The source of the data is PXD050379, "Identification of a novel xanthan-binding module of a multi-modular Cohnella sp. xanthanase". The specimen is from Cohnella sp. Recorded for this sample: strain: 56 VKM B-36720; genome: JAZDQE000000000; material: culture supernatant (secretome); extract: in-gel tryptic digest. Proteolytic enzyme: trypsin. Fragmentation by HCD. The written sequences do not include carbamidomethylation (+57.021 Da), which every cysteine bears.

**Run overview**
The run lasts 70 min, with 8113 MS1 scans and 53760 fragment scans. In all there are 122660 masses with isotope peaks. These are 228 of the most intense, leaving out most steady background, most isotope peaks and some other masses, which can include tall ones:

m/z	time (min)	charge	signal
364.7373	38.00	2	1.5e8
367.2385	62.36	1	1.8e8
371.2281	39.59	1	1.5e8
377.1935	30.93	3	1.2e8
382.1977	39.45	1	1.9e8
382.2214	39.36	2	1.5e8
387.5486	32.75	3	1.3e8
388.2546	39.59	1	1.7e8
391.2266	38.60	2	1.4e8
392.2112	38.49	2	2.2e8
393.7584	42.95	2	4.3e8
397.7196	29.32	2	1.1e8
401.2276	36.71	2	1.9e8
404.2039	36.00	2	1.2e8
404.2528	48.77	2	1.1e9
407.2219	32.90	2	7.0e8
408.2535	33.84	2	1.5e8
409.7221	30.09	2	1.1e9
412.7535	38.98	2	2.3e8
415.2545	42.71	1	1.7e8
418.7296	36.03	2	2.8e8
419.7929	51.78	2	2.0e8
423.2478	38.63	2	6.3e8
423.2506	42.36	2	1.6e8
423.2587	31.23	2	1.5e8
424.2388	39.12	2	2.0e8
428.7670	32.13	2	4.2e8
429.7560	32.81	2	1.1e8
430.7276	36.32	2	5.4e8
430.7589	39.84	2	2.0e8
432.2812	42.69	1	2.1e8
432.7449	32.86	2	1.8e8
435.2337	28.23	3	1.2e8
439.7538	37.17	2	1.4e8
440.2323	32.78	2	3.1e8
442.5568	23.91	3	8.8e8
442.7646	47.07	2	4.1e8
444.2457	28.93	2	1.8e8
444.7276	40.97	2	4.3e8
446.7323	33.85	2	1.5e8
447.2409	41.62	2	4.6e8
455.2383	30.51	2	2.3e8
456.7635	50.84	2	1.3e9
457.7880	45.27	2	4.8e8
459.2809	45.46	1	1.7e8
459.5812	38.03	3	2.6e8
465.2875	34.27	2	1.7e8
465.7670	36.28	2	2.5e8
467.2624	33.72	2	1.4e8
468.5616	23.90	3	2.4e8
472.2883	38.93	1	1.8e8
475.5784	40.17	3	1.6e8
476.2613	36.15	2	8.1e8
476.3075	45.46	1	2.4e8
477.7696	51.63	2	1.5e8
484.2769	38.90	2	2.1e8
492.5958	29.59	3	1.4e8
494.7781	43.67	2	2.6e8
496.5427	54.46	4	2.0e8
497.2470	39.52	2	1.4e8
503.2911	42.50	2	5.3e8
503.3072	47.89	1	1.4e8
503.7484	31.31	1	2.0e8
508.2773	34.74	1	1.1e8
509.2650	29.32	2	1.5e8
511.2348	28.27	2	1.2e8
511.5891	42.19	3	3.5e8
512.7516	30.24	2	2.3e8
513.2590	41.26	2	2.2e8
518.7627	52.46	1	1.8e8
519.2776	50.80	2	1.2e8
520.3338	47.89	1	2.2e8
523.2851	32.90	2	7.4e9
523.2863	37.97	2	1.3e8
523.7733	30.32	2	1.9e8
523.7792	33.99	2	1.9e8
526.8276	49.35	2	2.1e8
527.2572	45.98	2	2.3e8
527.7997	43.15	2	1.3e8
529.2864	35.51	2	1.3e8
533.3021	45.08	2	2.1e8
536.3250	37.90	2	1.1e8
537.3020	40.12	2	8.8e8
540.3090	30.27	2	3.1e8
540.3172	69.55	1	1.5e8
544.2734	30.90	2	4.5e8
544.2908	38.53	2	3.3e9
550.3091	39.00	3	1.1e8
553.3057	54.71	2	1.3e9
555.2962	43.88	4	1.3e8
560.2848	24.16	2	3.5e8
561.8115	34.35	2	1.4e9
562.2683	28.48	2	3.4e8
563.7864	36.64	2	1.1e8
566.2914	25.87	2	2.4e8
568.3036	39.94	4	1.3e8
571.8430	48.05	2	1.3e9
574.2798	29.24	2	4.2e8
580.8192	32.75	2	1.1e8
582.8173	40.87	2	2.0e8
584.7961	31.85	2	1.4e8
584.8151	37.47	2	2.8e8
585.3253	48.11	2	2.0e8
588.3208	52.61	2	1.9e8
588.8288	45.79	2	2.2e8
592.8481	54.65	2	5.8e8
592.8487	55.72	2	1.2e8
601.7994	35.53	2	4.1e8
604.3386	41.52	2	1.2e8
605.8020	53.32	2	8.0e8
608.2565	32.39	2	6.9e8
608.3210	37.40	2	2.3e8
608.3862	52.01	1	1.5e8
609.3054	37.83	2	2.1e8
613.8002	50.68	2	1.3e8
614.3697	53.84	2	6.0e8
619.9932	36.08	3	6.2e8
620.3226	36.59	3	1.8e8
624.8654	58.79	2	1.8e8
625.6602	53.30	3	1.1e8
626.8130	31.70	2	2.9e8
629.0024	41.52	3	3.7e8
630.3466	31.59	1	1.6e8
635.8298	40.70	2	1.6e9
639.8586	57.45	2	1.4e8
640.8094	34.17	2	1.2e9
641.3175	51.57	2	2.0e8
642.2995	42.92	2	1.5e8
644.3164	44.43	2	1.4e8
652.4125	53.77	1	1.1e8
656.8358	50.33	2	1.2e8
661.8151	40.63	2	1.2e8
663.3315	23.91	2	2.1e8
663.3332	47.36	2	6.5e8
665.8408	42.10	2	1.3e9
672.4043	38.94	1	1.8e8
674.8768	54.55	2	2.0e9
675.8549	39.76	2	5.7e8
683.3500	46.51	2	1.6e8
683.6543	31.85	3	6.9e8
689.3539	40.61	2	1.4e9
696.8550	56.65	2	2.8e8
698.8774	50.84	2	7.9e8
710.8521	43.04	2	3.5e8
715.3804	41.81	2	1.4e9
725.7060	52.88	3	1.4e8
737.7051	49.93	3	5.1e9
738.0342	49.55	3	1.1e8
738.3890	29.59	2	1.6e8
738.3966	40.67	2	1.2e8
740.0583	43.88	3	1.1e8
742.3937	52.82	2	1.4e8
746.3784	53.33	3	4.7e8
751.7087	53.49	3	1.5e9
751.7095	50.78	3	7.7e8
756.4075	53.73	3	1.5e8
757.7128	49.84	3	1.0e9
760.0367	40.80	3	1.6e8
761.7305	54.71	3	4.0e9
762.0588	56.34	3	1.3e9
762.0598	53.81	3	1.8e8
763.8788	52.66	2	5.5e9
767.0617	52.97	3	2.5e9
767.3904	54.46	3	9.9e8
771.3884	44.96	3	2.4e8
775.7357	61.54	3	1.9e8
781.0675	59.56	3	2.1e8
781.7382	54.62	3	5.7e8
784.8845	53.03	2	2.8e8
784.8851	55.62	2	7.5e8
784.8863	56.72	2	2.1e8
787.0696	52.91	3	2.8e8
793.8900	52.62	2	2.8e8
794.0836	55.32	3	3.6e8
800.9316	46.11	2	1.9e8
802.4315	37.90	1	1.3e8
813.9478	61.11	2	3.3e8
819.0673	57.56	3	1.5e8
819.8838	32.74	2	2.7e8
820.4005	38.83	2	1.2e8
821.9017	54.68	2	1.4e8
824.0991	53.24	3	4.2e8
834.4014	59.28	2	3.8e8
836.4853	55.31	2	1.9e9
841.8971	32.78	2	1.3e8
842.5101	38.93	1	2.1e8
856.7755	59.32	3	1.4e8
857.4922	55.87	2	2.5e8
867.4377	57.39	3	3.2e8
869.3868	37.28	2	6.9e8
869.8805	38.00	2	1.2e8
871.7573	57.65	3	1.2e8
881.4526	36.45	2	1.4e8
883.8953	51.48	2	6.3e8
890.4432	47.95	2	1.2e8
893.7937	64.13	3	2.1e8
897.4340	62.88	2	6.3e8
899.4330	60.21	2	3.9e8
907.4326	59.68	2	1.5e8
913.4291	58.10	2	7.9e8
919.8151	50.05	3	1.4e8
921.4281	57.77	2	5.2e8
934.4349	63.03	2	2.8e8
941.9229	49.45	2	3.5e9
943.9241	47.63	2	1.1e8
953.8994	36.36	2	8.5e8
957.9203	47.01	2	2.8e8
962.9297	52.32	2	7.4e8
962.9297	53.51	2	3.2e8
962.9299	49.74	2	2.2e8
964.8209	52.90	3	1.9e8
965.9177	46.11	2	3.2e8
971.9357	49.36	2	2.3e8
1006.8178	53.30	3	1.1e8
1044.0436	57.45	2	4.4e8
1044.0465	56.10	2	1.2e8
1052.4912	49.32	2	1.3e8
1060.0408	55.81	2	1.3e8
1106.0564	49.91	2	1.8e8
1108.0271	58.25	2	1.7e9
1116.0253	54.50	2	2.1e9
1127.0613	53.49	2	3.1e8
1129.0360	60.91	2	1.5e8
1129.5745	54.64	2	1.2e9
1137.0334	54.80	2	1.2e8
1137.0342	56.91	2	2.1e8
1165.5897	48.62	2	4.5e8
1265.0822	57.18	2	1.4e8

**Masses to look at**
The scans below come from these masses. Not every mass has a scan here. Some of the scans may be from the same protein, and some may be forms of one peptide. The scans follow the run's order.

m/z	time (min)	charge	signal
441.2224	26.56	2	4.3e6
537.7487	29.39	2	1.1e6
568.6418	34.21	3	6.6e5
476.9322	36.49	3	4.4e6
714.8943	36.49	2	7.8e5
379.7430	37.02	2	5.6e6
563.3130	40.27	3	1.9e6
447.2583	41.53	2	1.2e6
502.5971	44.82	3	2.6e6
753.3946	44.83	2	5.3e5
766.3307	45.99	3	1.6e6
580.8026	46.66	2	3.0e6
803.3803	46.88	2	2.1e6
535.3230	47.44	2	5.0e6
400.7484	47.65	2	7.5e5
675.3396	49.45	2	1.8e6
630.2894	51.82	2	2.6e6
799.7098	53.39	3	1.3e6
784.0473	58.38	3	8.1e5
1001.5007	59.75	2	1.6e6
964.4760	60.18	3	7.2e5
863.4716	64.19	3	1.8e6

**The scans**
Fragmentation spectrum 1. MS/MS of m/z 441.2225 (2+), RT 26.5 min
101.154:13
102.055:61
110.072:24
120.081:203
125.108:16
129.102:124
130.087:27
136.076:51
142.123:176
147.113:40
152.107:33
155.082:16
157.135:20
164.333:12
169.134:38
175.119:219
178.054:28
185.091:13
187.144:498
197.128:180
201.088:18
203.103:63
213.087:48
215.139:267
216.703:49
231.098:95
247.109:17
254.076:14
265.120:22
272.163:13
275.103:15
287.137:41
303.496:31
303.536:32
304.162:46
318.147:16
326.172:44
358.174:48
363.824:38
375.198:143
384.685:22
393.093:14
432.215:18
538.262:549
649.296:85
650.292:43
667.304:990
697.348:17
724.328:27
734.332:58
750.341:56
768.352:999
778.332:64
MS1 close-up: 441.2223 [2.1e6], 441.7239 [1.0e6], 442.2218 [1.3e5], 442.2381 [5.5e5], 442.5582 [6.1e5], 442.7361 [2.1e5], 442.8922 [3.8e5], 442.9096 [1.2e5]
Suggested sequence: ITEYAER (confidence 0.99)
Source protein: Leucine--tRNA ligase (leuS, A0ABT6TL95, Cohnella hashimotonis)
Peak identities:
immonium E: 102.055
immonium Y: 136.076
y1: 175.119
a2: 187.144
b2-H2O: 197.128
int(AE): 201.088
int(TE-CO): 203.103
int(TE-H2O): 213.087
b2: 215.139
int(TE): 231.098
y2-NH3: 287.137
y2: 304.162
b3-H2O: 326.172
y3-NH3: 358.174
y3: 375.198
p-H2O^2: 432.215
y4: 538.262
y5-H2O: 649.296
y5: 667.304
y6-H2O: 750.341
y6: 768.352

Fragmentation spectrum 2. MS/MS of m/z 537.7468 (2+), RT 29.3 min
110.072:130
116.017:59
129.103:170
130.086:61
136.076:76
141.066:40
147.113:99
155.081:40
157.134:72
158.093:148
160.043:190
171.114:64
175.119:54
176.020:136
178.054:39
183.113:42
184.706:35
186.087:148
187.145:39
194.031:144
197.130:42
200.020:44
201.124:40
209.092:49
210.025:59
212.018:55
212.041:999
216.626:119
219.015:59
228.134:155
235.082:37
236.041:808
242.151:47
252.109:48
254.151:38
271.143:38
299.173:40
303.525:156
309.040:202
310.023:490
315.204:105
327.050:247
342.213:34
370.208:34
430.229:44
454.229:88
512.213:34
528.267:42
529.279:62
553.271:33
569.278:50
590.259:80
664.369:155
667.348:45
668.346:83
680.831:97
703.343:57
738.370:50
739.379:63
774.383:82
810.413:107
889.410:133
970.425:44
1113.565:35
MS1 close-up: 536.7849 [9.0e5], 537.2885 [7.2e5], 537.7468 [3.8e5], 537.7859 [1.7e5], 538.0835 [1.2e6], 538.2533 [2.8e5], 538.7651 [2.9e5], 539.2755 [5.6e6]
Suggested sequence: NADAICDPAK (confidence 0.90)
Source protein: Leucine--tRNA ligase (leuS, A0ABT6TL95, Cohnella hashimotonis)
Peak identities:
y1-H2O: 129.103
y1-NH3: 130.086
y1: 147.113
a2: 158.093
b2: 186.087
y2-NH3: 201.124
y3: 315.204
y4: 430.229
y5: 590.259
y6: 703.343
y7: 774.383
y8: 889.410

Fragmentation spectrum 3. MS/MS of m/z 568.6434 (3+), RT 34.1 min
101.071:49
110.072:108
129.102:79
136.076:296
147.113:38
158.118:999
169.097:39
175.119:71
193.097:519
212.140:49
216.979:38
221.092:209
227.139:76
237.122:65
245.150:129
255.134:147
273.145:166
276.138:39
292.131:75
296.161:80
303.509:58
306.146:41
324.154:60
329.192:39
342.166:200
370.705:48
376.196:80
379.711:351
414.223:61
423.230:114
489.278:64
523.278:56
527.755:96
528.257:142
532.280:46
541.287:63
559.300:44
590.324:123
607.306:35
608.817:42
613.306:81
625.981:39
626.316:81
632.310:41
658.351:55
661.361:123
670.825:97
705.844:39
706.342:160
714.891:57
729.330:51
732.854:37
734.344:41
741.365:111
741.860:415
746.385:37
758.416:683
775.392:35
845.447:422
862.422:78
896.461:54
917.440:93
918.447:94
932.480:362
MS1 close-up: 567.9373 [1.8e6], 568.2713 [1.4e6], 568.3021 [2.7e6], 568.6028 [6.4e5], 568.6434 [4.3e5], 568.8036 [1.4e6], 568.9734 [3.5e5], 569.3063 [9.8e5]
Suggested sequence: M(ox)KLVIAVAQDKDSNR (confidence 0.90)
Source protein: Cyclic-di-AMP receptor (KB449_31200, A0ABT6TSG9, Cohnella hashimotonis)
Peak identities:
immonium Q: 101.071
y1: 175.119
b2-CH4SO: 212.140
b2: 276.138
y3: 376.196
y11^2: 608.817
y12^2: 658.351
y13^2: 714.891
y6: 734.344

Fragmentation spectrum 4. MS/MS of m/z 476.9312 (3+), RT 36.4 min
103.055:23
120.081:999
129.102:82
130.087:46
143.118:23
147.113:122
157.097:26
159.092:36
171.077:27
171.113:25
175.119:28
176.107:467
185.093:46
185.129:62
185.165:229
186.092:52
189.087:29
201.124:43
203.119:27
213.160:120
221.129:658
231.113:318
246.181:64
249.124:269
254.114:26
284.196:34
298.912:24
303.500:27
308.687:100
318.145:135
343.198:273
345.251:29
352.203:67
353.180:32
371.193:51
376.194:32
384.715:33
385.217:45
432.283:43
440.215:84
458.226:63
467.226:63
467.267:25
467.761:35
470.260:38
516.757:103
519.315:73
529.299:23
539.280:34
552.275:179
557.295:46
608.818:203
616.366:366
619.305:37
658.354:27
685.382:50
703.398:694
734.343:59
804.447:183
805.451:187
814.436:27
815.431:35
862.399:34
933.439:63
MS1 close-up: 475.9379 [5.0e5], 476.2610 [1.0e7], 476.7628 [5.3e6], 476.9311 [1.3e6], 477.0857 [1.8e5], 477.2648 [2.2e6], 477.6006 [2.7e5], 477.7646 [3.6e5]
Compared with scan 3, this peptide measures about 275.14 Da lighter. The peaks in common include scan 3's y1, y3, y6, y11^2 and y12^2.
Suggested sequence: LVIAVAQDKDSNR (confidence 0.99)
Source protein: Cyclic-di-AMP receptor (KB449_31200, A0ABT6TSG9, Cohnella hashimotonis)
Peak identities:
y1: 175.119
a2: 185.165
b2: 213.160
y3: 376.194
y8^2: 467.226
y9^2: 516.757
y10^2: 552.275
y11^2: 608.818
y12^2: 658.354
y6: 734.343
y7: 862.399
y8: 933.439

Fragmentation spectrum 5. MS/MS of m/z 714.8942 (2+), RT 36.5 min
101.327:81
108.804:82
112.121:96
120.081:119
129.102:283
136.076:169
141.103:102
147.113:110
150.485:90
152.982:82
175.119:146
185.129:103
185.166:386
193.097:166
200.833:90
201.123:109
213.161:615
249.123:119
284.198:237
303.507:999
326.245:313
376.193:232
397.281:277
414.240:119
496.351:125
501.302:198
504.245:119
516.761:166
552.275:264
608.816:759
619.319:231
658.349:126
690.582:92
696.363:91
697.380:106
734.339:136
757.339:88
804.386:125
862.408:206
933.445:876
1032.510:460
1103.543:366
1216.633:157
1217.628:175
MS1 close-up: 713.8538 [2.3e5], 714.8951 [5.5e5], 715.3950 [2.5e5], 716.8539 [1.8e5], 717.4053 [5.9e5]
The same neutral mass as scan 4, in a different charge state and at about the same time. The peaks in common include scan 4's y3, y6, y7, y8, y9^2, y10^2, y11^2 and y12^2.
Suggested sequence: LVIAVAQDKDSNR (confidence 0.99)
Source protein: Cyclic-di-AMP receptor (KB449_31200, A0ABT6TSG9, Cohnella hashimotonis)
Peak identities:
y1: 175.119
int(IA): 185.129
a2: 185.166
b2: 213.161
int(VIA): 284.198
b3: 326.245
y3: 376.193
b4: 397.281
b5: 496.351
y9^2: 516.761
y10^2: 552.275
y11^2: 608.816
y5: 619.319
y12^2: 658.349
y6: 734.339
y7: 862.408
y8: 933.445
y9: 1032.510
y10: 1103.543
y11: 1216.633
y11 M+1: 1217.628

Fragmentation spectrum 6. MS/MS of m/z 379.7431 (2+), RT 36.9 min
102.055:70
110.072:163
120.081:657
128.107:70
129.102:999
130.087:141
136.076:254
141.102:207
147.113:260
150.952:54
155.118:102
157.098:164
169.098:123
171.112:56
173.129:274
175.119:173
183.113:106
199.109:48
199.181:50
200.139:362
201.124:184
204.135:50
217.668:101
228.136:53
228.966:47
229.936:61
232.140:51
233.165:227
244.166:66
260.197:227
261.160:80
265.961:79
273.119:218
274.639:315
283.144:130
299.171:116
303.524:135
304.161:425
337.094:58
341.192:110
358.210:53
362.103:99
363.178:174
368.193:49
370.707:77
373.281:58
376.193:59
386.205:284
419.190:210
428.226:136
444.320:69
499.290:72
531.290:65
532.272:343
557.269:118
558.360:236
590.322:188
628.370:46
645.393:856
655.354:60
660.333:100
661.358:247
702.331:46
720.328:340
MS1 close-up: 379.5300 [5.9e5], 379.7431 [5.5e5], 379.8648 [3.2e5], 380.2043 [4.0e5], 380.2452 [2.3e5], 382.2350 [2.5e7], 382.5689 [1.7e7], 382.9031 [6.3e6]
Suggested sequence: LSNALIK (confidence 0.95)
Source protein: Cyclic-di-AMP receptor (KB449_31200, A0ABT6TSG9, Cohnella hashimotonis)
Peak identities:
y1-H2O: 129.102
y1-NH3: 130.087
y1: 147.113
a2: 173.129
b2-H2O: 183.113
b2: 201.124
y2: 260.197
int(SNA): 273.119
int(NAL): 299.171
a4: 358.210
b4-H2O: 368.193
y3: 373.281
b4: 386.205
y4: 444.320
b5: 499.290
y5: 558.360
y6-NH3: 628.370
y6: 645.393

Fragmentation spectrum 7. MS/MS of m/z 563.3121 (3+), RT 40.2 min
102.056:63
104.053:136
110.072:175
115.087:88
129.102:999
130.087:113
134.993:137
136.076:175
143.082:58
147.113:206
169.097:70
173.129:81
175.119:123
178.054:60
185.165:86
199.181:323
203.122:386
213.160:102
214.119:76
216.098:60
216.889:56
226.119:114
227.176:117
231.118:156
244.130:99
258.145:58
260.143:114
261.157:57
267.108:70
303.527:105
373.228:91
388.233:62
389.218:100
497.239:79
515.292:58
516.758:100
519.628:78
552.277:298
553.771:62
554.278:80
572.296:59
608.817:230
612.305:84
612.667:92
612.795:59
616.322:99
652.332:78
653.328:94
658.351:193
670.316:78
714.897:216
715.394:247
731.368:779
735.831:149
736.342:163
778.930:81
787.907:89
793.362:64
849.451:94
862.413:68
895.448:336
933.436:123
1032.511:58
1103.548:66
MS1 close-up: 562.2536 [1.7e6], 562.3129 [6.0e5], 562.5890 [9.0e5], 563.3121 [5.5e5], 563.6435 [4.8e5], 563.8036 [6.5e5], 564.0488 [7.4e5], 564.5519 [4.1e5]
Relative to scan 3, this peptide measures about 15.99 Da lighter. The peaks in common include that scan's y1, y11^2, y12^2 and y13^2. Moved by the same mass: scan 3's b2 to 260.143.
Suggested sequence: MKLVIAVAQDKDSNR (confidence 0.99)
Source protein: Cyclic-di-AMP receptor (KB449_31200, A0ABT6TSG9, Cohnella hashimotonis)
Peak identities:
immonium M: 104.053
y1: 175.119
b2: 260.143
b3: 373.228
y9^2: 516.758
y14^3: 519.628
y10^2: 552.277
y11^2: 608.817
y12^2: 658.351
y13^2: 714.897
y13^2 M+1: 715.394
y7: 862.413
y8: 933.436
y9: 1032.511
y10: 1103.548

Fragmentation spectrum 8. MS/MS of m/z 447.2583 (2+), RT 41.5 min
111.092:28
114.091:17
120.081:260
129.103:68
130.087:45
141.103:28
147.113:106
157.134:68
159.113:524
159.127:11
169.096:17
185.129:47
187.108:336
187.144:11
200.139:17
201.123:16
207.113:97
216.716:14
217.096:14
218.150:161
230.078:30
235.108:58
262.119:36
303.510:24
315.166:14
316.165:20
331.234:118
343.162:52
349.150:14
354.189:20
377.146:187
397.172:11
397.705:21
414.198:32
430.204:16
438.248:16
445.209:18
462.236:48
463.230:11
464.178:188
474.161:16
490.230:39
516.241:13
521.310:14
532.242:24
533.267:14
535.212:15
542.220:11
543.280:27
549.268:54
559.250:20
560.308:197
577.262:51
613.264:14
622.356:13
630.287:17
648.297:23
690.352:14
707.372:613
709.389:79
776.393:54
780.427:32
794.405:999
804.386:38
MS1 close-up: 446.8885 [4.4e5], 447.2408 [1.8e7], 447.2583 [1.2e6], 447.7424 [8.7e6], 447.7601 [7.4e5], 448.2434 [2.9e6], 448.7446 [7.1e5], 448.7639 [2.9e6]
Suggested sequence: LASTGGFLK (confidence 0.85)
Source protein: Cyclic-di-AMP receptor (KB449_31200, A0ABT6TSG9, Cohnella hashimotonis)
Peak identities:
immonium F: 120.081
y1-H2O: 129.103
y1-NH3: 130.087
y1: 147.113
a2: 157.134
b2: 185.129
y5: 521.310
y6: 622.356
y7: 709.389
y8: 780.427

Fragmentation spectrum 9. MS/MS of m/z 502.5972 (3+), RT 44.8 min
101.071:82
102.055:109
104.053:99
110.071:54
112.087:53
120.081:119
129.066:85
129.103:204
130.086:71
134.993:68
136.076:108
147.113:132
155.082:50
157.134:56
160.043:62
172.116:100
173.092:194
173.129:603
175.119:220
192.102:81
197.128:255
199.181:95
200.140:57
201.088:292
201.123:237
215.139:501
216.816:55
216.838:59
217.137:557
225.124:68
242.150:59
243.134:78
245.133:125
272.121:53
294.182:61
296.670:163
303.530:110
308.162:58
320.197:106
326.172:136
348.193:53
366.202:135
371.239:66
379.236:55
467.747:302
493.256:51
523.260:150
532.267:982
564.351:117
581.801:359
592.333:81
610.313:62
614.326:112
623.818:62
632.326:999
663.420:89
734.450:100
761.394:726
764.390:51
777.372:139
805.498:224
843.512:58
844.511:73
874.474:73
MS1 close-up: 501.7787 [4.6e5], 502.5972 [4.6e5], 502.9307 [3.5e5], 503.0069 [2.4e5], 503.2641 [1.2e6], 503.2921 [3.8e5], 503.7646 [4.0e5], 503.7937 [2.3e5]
Suggested sequence: EITVENIDNFRR (confidence 0.95)
Source protein: Leucine--tRNA ligase (leuS, A0ABT6TL95, Cohnella hashimotonis)
Peak identities:
a1: 102.055
immonium R-NH3: 112.087
immonium F: 120.081
int(TV-CO): 173.129
y1: 175.119
int(TV): 201.123
a2: 215.139
b2-H2O: 225.124
b2: 243.134
y4^2: 296.670
b3-H2O: 326.172
y7^2: 467.747
y8-H2O^2: 523.260
y8^2: 532.267
y9^2: 581.801
y4: 592.333
y10-NH3^2: 623.818
y10^2: 632.326

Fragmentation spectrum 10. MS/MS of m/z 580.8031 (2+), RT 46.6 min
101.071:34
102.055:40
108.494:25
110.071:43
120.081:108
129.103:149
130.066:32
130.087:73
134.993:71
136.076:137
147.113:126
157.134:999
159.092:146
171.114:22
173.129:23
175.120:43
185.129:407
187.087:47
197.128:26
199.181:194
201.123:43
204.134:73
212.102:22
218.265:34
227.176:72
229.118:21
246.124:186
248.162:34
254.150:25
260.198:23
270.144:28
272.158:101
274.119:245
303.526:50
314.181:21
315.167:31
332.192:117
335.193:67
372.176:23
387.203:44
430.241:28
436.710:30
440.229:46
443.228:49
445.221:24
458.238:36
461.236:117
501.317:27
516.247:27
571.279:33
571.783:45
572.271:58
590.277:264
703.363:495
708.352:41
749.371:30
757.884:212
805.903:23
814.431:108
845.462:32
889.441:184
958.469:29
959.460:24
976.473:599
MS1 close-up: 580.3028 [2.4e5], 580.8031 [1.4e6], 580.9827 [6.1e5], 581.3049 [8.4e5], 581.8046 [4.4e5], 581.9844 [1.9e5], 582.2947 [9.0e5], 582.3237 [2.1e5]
Suggested sequence: SIAWLEEQGK (confidence 0.99)
Source protein: Leucine--tRNA ligase (leuS, A0ABT6TL95, Cohnella hashimotonis)
Peak identities:
immonium Q: 101.071
immonium E: 102.055
y1-H2O: 129.103
y1-NH3: 130.087
y1: 147.113
immonium W: 159.092
a2: 173.129
b2: 201.123
y2: 204.134
b3-H2O: 254.150
b3: 272.158
y3-H2O: 314.181
y3-NH3: 315.167
y3: 332.192
int(LEE): 372.176
y7-NH3^2: 436.710
b4-H2O: 440.229
y4-H2O: 443.228
y7^2: 445.221
b4: 458.238
y4: 461.236
y5-H2O: 572.271
y5: 590.277
y6: 703.363
y7: 889.441

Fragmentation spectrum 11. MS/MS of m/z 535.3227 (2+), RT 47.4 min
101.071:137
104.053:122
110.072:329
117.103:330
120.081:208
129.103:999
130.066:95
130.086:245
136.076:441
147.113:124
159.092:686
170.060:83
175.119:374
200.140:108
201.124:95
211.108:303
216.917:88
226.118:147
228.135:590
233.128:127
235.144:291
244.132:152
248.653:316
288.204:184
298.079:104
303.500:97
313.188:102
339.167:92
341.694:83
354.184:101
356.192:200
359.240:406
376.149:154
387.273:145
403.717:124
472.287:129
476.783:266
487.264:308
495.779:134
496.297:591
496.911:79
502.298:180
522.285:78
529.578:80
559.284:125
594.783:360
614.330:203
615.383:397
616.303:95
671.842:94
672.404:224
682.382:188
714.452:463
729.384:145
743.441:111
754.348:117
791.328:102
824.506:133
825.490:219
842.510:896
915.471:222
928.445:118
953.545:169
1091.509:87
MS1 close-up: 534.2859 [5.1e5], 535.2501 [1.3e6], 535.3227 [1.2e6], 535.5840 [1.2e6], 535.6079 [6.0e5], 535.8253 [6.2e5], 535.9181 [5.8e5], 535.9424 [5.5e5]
Suggested sequence: VQQVLDVIR (confidence 0.99)
Source protein: Cyclic-di-AMP receptor (KB449_31200, A0ABT6TSG9, Cohnella hashimotonis)
Peak identities:
immonium Q: 101.071
y1: 175.119
a2: 200.140
b2-NH3: 211.108
b2: 228.135
y2: 288.204
b3-NH3: 339.167
b3: 356.192
y3: 387.273
y8-H2O^2: 476.783
y4: 502.298
y5: 615.383
y6: 714.452
y7-H2O: 824.506
y7-NH3: 825.490
y7: 842.510
y8-NH3: 953.545

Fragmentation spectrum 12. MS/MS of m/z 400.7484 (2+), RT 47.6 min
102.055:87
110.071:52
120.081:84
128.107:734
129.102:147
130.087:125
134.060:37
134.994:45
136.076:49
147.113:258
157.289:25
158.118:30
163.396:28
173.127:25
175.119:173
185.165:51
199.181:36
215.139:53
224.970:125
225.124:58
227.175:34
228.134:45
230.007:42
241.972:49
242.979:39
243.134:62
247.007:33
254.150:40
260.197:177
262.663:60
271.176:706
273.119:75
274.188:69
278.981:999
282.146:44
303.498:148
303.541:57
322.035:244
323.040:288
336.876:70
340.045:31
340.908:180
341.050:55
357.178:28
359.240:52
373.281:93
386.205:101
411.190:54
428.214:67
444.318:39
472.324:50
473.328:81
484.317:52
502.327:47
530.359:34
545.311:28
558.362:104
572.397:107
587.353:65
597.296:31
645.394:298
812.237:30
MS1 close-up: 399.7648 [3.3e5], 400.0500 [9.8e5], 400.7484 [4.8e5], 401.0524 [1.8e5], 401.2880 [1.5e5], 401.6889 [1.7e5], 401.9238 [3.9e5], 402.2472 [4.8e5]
Compared with scan 6, the neutral mass is about 42.01 Da heavier. The peaks in common include that scan's y1, y2, y3, y4, y5 and y6. Moved by the same mass: that scan's b2 to 243.134, b4 to 428.214.
Suggested sequence: (ac)-LSNALIK (confidence 0.90)
Source protein: Cyclic-di-AMP receptor (KB449_31200, A0ABT6TSG9, Cohnella hashimotonis)
Peak identities:
a1: 128.107
y1-H2O: 129.102
y1-NH3: 130.087
y1: 147.113
int(LI-CO): 199.181
a2: 215.139
b2-H2O: 225.124
int(LI): 227.175
b2: 243.134
y2: 260.197
int(SNA): 273.119
b3: 357.178
y3: 373.281
int(SNAL): 386.205
b4-NH3: 411.190
b4: 428.214
y4: 444.318
y5: 558.362
y6: 645.394

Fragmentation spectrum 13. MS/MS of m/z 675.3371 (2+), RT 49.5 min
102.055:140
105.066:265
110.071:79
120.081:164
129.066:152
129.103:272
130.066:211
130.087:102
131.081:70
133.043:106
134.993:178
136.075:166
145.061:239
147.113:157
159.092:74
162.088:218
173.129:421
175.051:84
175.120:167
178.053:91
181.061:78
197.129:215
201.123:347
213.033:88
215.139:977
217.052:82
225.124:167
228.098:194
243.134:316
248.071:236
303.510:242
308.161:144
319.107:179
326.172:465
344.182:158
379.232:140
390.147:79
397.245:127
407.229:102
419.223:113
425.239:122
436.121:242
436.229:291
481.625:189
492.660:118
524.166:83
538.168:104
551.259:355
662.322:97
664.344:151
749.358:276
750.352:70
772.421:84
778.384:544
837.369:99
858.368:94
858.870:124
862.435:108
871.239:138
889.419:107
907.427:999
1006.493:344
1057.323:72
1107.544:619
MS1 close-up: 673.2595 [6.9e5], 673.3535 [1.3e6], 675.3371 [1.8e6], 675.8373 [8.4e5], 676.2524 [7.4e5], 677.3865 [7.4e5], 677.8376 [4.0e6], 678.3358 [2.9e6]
Relative to scan 9, the neutral mass is about 156.11 Da lighter. Recurring here: scan 9's b2 and y1. Shifted by that mass: that scan's y4 to 436.229 (y3 here).
Suggested sequence: EITVENIDNFR (confidence 0.99)
Source protein: Leucine--tRNA ligase (leuS, A0ABT6TL95, Cohnella hashimotonis)
Peak identities:
a1: 102.055
immonium F: 120.081
int(TV-CO): 173.129
y1: 175.120
int(TV): 201.123
a2: 215.139
b2-H2O: 225.124
b2: 243.134
b3-H2O: 326.172
b3: 344.182
b4-H2O: 425.239
y3: 436.229
y4: 551.259
y5: 664.344
y6: 778.384
y7-H2O: 889.419
y7: 907.427
y8: 1006.493
y9: 1107.544

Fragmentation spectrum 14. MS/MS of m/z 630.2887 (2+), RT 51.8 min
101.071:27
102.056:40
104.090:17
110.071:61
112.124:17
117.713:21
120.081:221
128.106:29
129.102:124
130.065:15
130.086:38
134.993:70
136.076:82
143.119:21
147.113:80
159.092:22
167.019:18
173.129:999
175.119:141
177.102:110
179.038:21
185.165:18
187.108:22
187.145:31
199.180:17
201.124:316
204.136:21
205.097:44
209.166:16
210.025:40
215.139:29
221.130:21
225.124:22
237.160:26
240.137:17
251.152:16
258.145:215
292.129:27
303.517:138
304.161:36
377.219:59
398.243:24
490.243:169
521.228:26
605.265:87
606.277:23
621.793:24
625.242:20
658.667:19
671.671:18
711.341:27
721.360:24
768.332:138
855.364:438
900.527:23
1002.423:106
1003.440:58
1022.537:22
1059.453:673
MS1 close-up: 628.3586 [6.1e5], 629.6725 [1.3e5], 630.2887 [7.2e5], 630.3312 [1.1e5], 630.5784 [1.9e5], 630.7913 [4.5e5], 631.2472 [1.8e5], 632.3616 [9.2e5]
Suggested sequence: none found

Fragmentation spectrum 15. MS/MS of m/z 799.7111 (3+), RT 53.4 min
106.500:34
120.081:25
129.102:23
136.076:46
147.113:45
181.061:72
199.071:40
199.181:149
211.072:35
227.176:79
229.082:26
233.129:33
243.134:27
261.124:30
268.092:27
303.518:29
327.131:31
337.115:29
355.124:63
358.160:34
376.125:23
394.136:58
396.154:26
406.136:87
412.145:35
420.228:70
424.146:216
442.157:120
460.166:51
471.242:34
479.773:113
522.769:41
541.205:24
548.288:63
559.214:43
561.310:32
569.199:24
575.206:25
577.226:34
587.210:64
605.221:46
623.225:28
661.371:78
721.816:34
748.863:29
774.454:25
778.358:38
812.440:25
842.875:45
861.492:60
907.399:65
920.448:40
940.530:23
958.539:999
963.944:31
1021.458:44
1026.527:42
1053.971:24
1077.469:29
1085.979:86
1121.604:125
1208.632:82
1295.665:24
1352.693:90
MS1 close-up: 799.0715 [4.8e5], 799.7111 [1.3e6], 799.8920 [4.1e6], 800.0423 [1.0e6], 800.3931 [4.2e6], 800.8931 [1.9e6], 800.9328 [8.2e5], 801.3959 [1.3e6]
Suggested sequence: LLEDLEELDW(diox)SESIKDM(ox)QR (confidence 0.35)
Source protein: Leucine--tRNA ligase (leuS, A0ABT6TL95, Cohnella hashimotonis), if the peptide is right
Peak identities:
a2: 199.181
b2: 227.176
b4: 471.242
y11^2: 721.816
y12^2: 778.358
y13^2: 842.875
y14^2: 907.399
y15^2: 963.944
y16^2: 1021.458
y17-NH3^2: 1077.469
y17^2: 1085.979

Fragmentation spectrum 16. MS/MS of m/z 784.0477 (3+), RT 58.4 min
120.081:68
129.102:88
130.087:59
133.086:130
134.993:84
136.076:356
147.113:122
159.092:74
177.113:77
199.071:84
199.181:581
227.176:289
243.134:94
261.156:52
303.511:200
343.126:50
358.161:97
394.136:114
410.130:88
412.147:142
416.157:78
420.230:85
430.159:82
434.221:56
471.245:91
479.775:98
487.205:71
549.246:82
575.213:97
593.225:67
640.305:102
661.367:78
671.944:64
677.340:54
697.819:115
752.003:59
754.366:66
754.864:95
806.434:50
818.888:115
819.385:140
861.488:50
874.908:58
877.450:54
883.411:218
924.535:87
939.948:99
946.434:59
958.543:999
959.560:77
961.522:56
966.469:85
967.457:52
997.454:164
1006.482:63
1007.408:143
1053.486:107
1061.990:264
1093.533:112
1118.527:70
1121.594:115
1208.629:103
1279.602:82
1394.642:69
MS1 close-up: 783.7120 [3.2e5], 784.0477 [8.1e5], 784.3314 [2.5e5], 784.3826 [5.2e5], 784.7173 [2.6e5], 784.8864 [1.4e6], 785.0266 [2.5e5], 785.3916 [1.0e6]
Suggested sequence: LLEDLEELDWSESIKDMQR isolated at M+1 (confidence 0.99)
Source protein: Leucine--tRNA ligase (leuS, A0ABT6TL95, Cohnella hashimotonis)
Peak identities:
immonium W: 159.092
a2: 199.181
b2: 227.176
int(LED): 358.161
y3: 434.221
b4: 471.245
int(EDLE): 487.205
y4: 549.246
y10^2: 640.305
y5: 677.340
y11^2: 697.819
y12^2: 754.366
y12^2 M+1: 754.864
y13^2: 818.888
y13^2 M+1: 819.385
y14-NH3^2: 874.908
y7: 877.450
y14^2: 883.411
y15^2: 939.948
y16^2: 997.454
y17-NH3^2: 1053.486
y17^2: 1061.990
y9: 1093.533
y18^2: 1118.527
y10: 1279.602
y11: 1394.642

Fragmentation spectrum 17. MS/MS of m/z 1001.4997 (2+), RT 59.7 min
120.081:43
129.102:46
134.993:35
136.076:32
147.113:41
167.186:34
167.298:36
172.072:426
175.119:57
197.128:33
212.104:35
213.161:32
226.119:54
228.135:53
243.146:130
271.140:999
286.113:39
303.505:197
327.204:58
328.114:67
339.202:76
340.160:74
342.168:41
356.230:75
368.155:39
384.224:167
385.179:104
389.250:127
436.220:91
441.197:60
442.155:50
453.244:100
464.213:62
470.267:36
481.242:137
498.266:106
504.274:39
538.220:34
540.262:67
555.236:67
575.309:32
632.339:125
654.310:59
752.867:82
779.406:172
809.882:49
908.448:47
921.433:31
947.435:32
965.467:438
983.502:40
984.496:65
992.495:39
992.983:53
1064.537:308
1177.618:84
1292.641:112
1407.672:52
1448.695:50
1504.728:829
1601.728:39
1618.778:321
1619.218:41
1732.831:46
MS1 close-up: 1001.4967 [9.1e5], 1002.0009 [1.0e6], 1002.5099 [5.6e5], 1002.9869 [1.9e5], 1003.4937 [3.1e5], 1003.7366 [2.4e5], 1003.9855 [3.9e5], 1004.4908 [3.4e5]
Suggested sequence: GNVINPDDIVGEFGADTLR (confidence 0.99)
Source protein: Leucine--tRNA ligase (leuS, A0ABT6TL95, Cohnella hashimotonis)
Peak identities:
immonium F: 120.081
b2: 172.072
y1: 175.119
int(NP): 212.104
int(VI): 213.161
int(IN): 228.135
a3: 243.146
b3: 271.140
int(NVI): 327.204
int(PDD): 328.114
a4: 356.230
b4: 384.224
y3: 389.250
int(PDDI): 441.197
int(NPDD): 442.155
b5-NH3: 481.242
b5: 498.266
y4: 504.274
y5: 575.309
y6: 632.339
y14^2: 752.867
y7: 779.406
y15^2: 809.882
y8: 908.448
b9-NH3: 921.433
y9: 965.467
p-H2O^2: 992.495
p-NH3^2: 992.983
y10: 1064.537
y11: 1177.618
y12: 1292.641
y13: 1407.672
y14: 1504.728
y15-NH3: 1601.728
y15: 1618.778

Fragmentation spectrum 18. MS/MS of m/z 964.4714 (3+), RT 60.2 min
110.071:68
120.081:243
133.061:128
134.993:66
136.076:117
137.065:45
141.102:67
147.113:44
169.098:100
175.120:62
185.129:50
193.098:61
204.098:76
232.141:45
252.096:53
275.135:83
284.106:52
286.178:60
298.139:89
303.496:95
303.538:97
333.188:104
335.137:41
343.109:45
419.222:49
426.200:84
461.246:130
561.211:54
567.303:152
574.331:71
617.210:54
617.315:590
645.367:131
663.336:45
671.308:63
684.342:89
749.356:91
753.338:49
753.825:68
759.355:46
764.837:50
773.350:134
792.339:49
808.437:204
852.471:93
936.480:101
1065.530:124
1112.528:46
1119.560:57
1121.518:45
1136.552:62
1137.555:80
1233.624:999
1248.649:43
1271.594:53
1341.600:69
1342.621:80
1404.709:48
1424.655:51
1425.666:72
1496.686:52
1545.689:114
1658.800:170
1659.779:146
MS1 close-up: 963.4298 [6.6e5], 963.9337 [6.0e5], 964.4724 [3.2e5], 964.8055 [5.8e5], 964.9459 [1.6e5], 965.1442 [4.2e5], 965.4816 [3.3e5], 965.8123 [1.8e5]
Suggested sequence: GFNVLHPM(ox)GWDAFGLPAEQYALQTGR (confidence 0.98)
Source protein: Leucine--tRNA ligase (leuS, A0ABT6TL95, Cohnella hashimotonis)
Peak identities:
immonium H: 110.071
immonium F: 120.081
immonium Y: 136.076
int(PA-CO): 141.102
int(PA): 169.098
y1: 175.120
int(AL): 185.129
y2: 232.141
int(PAE): 298.139
y3: 333.188
int(PAEQ): 426.200
y4: 461.246
y5: 574.331
y11^2: 617.315
y6: 645.367
b12^2: 671.308
b14-NH3^2: 764.837
b14^2: 773.350
y7: 808.437
y8: 936.480
y9: 1065.530
y20^2: 1112.528
y11: 1233.624
b23-NH3^2: 1271.594
b12: 1341.600
b14: 1545.689
b15: 1658.800

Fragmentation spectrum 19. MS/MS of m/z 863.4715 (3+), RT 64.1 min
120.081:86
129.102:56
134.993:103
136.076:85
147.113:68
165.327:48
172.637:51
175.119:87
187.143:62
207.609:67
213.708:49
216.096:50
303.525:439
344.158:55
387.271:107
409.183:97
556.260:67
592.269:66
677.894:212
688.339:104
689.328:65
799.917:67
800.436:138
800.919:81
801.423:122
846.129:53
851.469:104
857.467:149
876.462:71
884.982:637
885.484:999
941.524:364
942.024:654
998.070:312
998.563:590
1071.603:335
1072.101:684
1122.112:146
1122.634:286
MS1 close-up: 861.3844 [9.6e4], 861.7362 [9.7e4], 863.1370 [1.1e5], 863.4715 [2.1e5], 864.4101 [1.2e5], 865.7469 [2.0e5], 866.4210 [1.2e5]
Suggested sequence: AGNTTFLIGIEDERVQQVLDVIR isolated at M+2 (confidence 0.90)
Source protein: Cyclic-di-AMP receptor (KB449_31200, A0ABT6TSG9, Cohnella hashimotonis)
Peak identities:
immonium F: 120.081
y1: 175.119
b4: 344.158
y3: 387.271
b6: 592.269
y11^2: 677.894
b7-NH3: 688.339
y13^2: 799.917
b8-H2O: 800.436
b8-NH3: 801.423
b9-H2O: 857.467
y15-NH3^2: 876.462
y15^2: 884.982
y15^2 M+1: 885.484
y16^2: 941.524
y16^2 M+1: 942.024
y17^2: 998.070
y17^2 M+1: 998.563
y18^2: 1071.603
y18^2 M+1: 1072.101
y19^2: 1122.112

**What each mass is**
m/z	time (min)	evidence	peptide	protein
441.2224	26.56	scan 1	ITEYAER	leuS
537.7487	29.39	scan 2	NADAICDPAK	leuS
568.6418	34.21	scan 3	M(ox)KLVIAVAQDKDSNR	Cyclic-di-AMP receptor (A0ABT6TSG9)
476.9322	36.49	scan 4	LVIAVAQDKDSNR	Cyclic-di-AMP receptor (A0ABT6TSG9)
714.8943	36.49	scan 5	LVIAVAQDKDSNR	Cyclic-di-AMP receptor (A0ABT6TSG9)
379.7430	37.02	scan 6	LSNALIK	Cyclic-di-AMP receptor (A0ABT6TSG9)
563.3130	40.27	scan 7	MKLVIAVAQDKDSNR	Cyclic-di-AMP receptor (A0ABT6TSG9)
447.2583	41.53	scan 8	LASTGGFLK	Cyclic-di-AMP receptor (A0ABT6TSG9)
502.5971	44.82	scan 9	EITVENIDNFRR	leuS
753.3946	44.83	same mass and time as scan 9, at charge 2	EITVENIDNFRR	leuS
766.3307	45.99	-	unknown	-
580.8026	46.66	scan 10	SIAWLEEQGK	leuS
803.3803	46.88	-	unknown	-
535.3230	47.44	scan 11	VQQVLDVIR	Cyclic-di-AMP receptor (A0ABT6TSG9)
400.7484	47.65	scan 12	(ac)-LSNALIK	Cyclic-di-AMP receptor (A0ABT6TSG9)
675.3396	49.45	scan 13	EITVENIDNFR	leuS
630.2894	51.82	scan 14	unknown	-
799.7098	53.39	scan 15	LLEDLEELDW(diox)SESIKDM(ox)QR (only a guess)	leuS, if the peptide is right
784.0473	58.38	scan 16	LLEDLEELDWSESIKDMQR isolated at M+1	leuS
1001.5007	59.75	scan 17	GNVINPDDIVGEFGADTLR	leuS
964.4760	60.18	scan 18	GFNVLHPM(ox)GWDAFGLPAEQYALQTGR	leuS
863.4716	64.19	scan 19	AGNTTFLIGIEDERVQQVLDVIR isolated at M+2	Cyclic-di-AMP receptor (A0ABT6TSG9)

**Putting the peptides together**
- Scans 1, 2, 9, 10, 13, 16, 17 and 18: 8 peptides of Leucine--tRNA ligase (leuS, A0ABT6TL95, Cohnella hashimotonis). These scans cover residues 76-101, 105-116, 201-226, 402-411, 515-524 and 589-607 of its 812 residues. Scan 15 may belong here too.
- Scans 3, 4, 5, 6, 7, 8, 11, 12 and 19: 6 peptides of Cyclic-di-AMP receptor (KB449_31200, A0ABT6TSG9, Cohnella hashimotonis). These scans cover residues 1-22 and 30-61 of its 109 residues.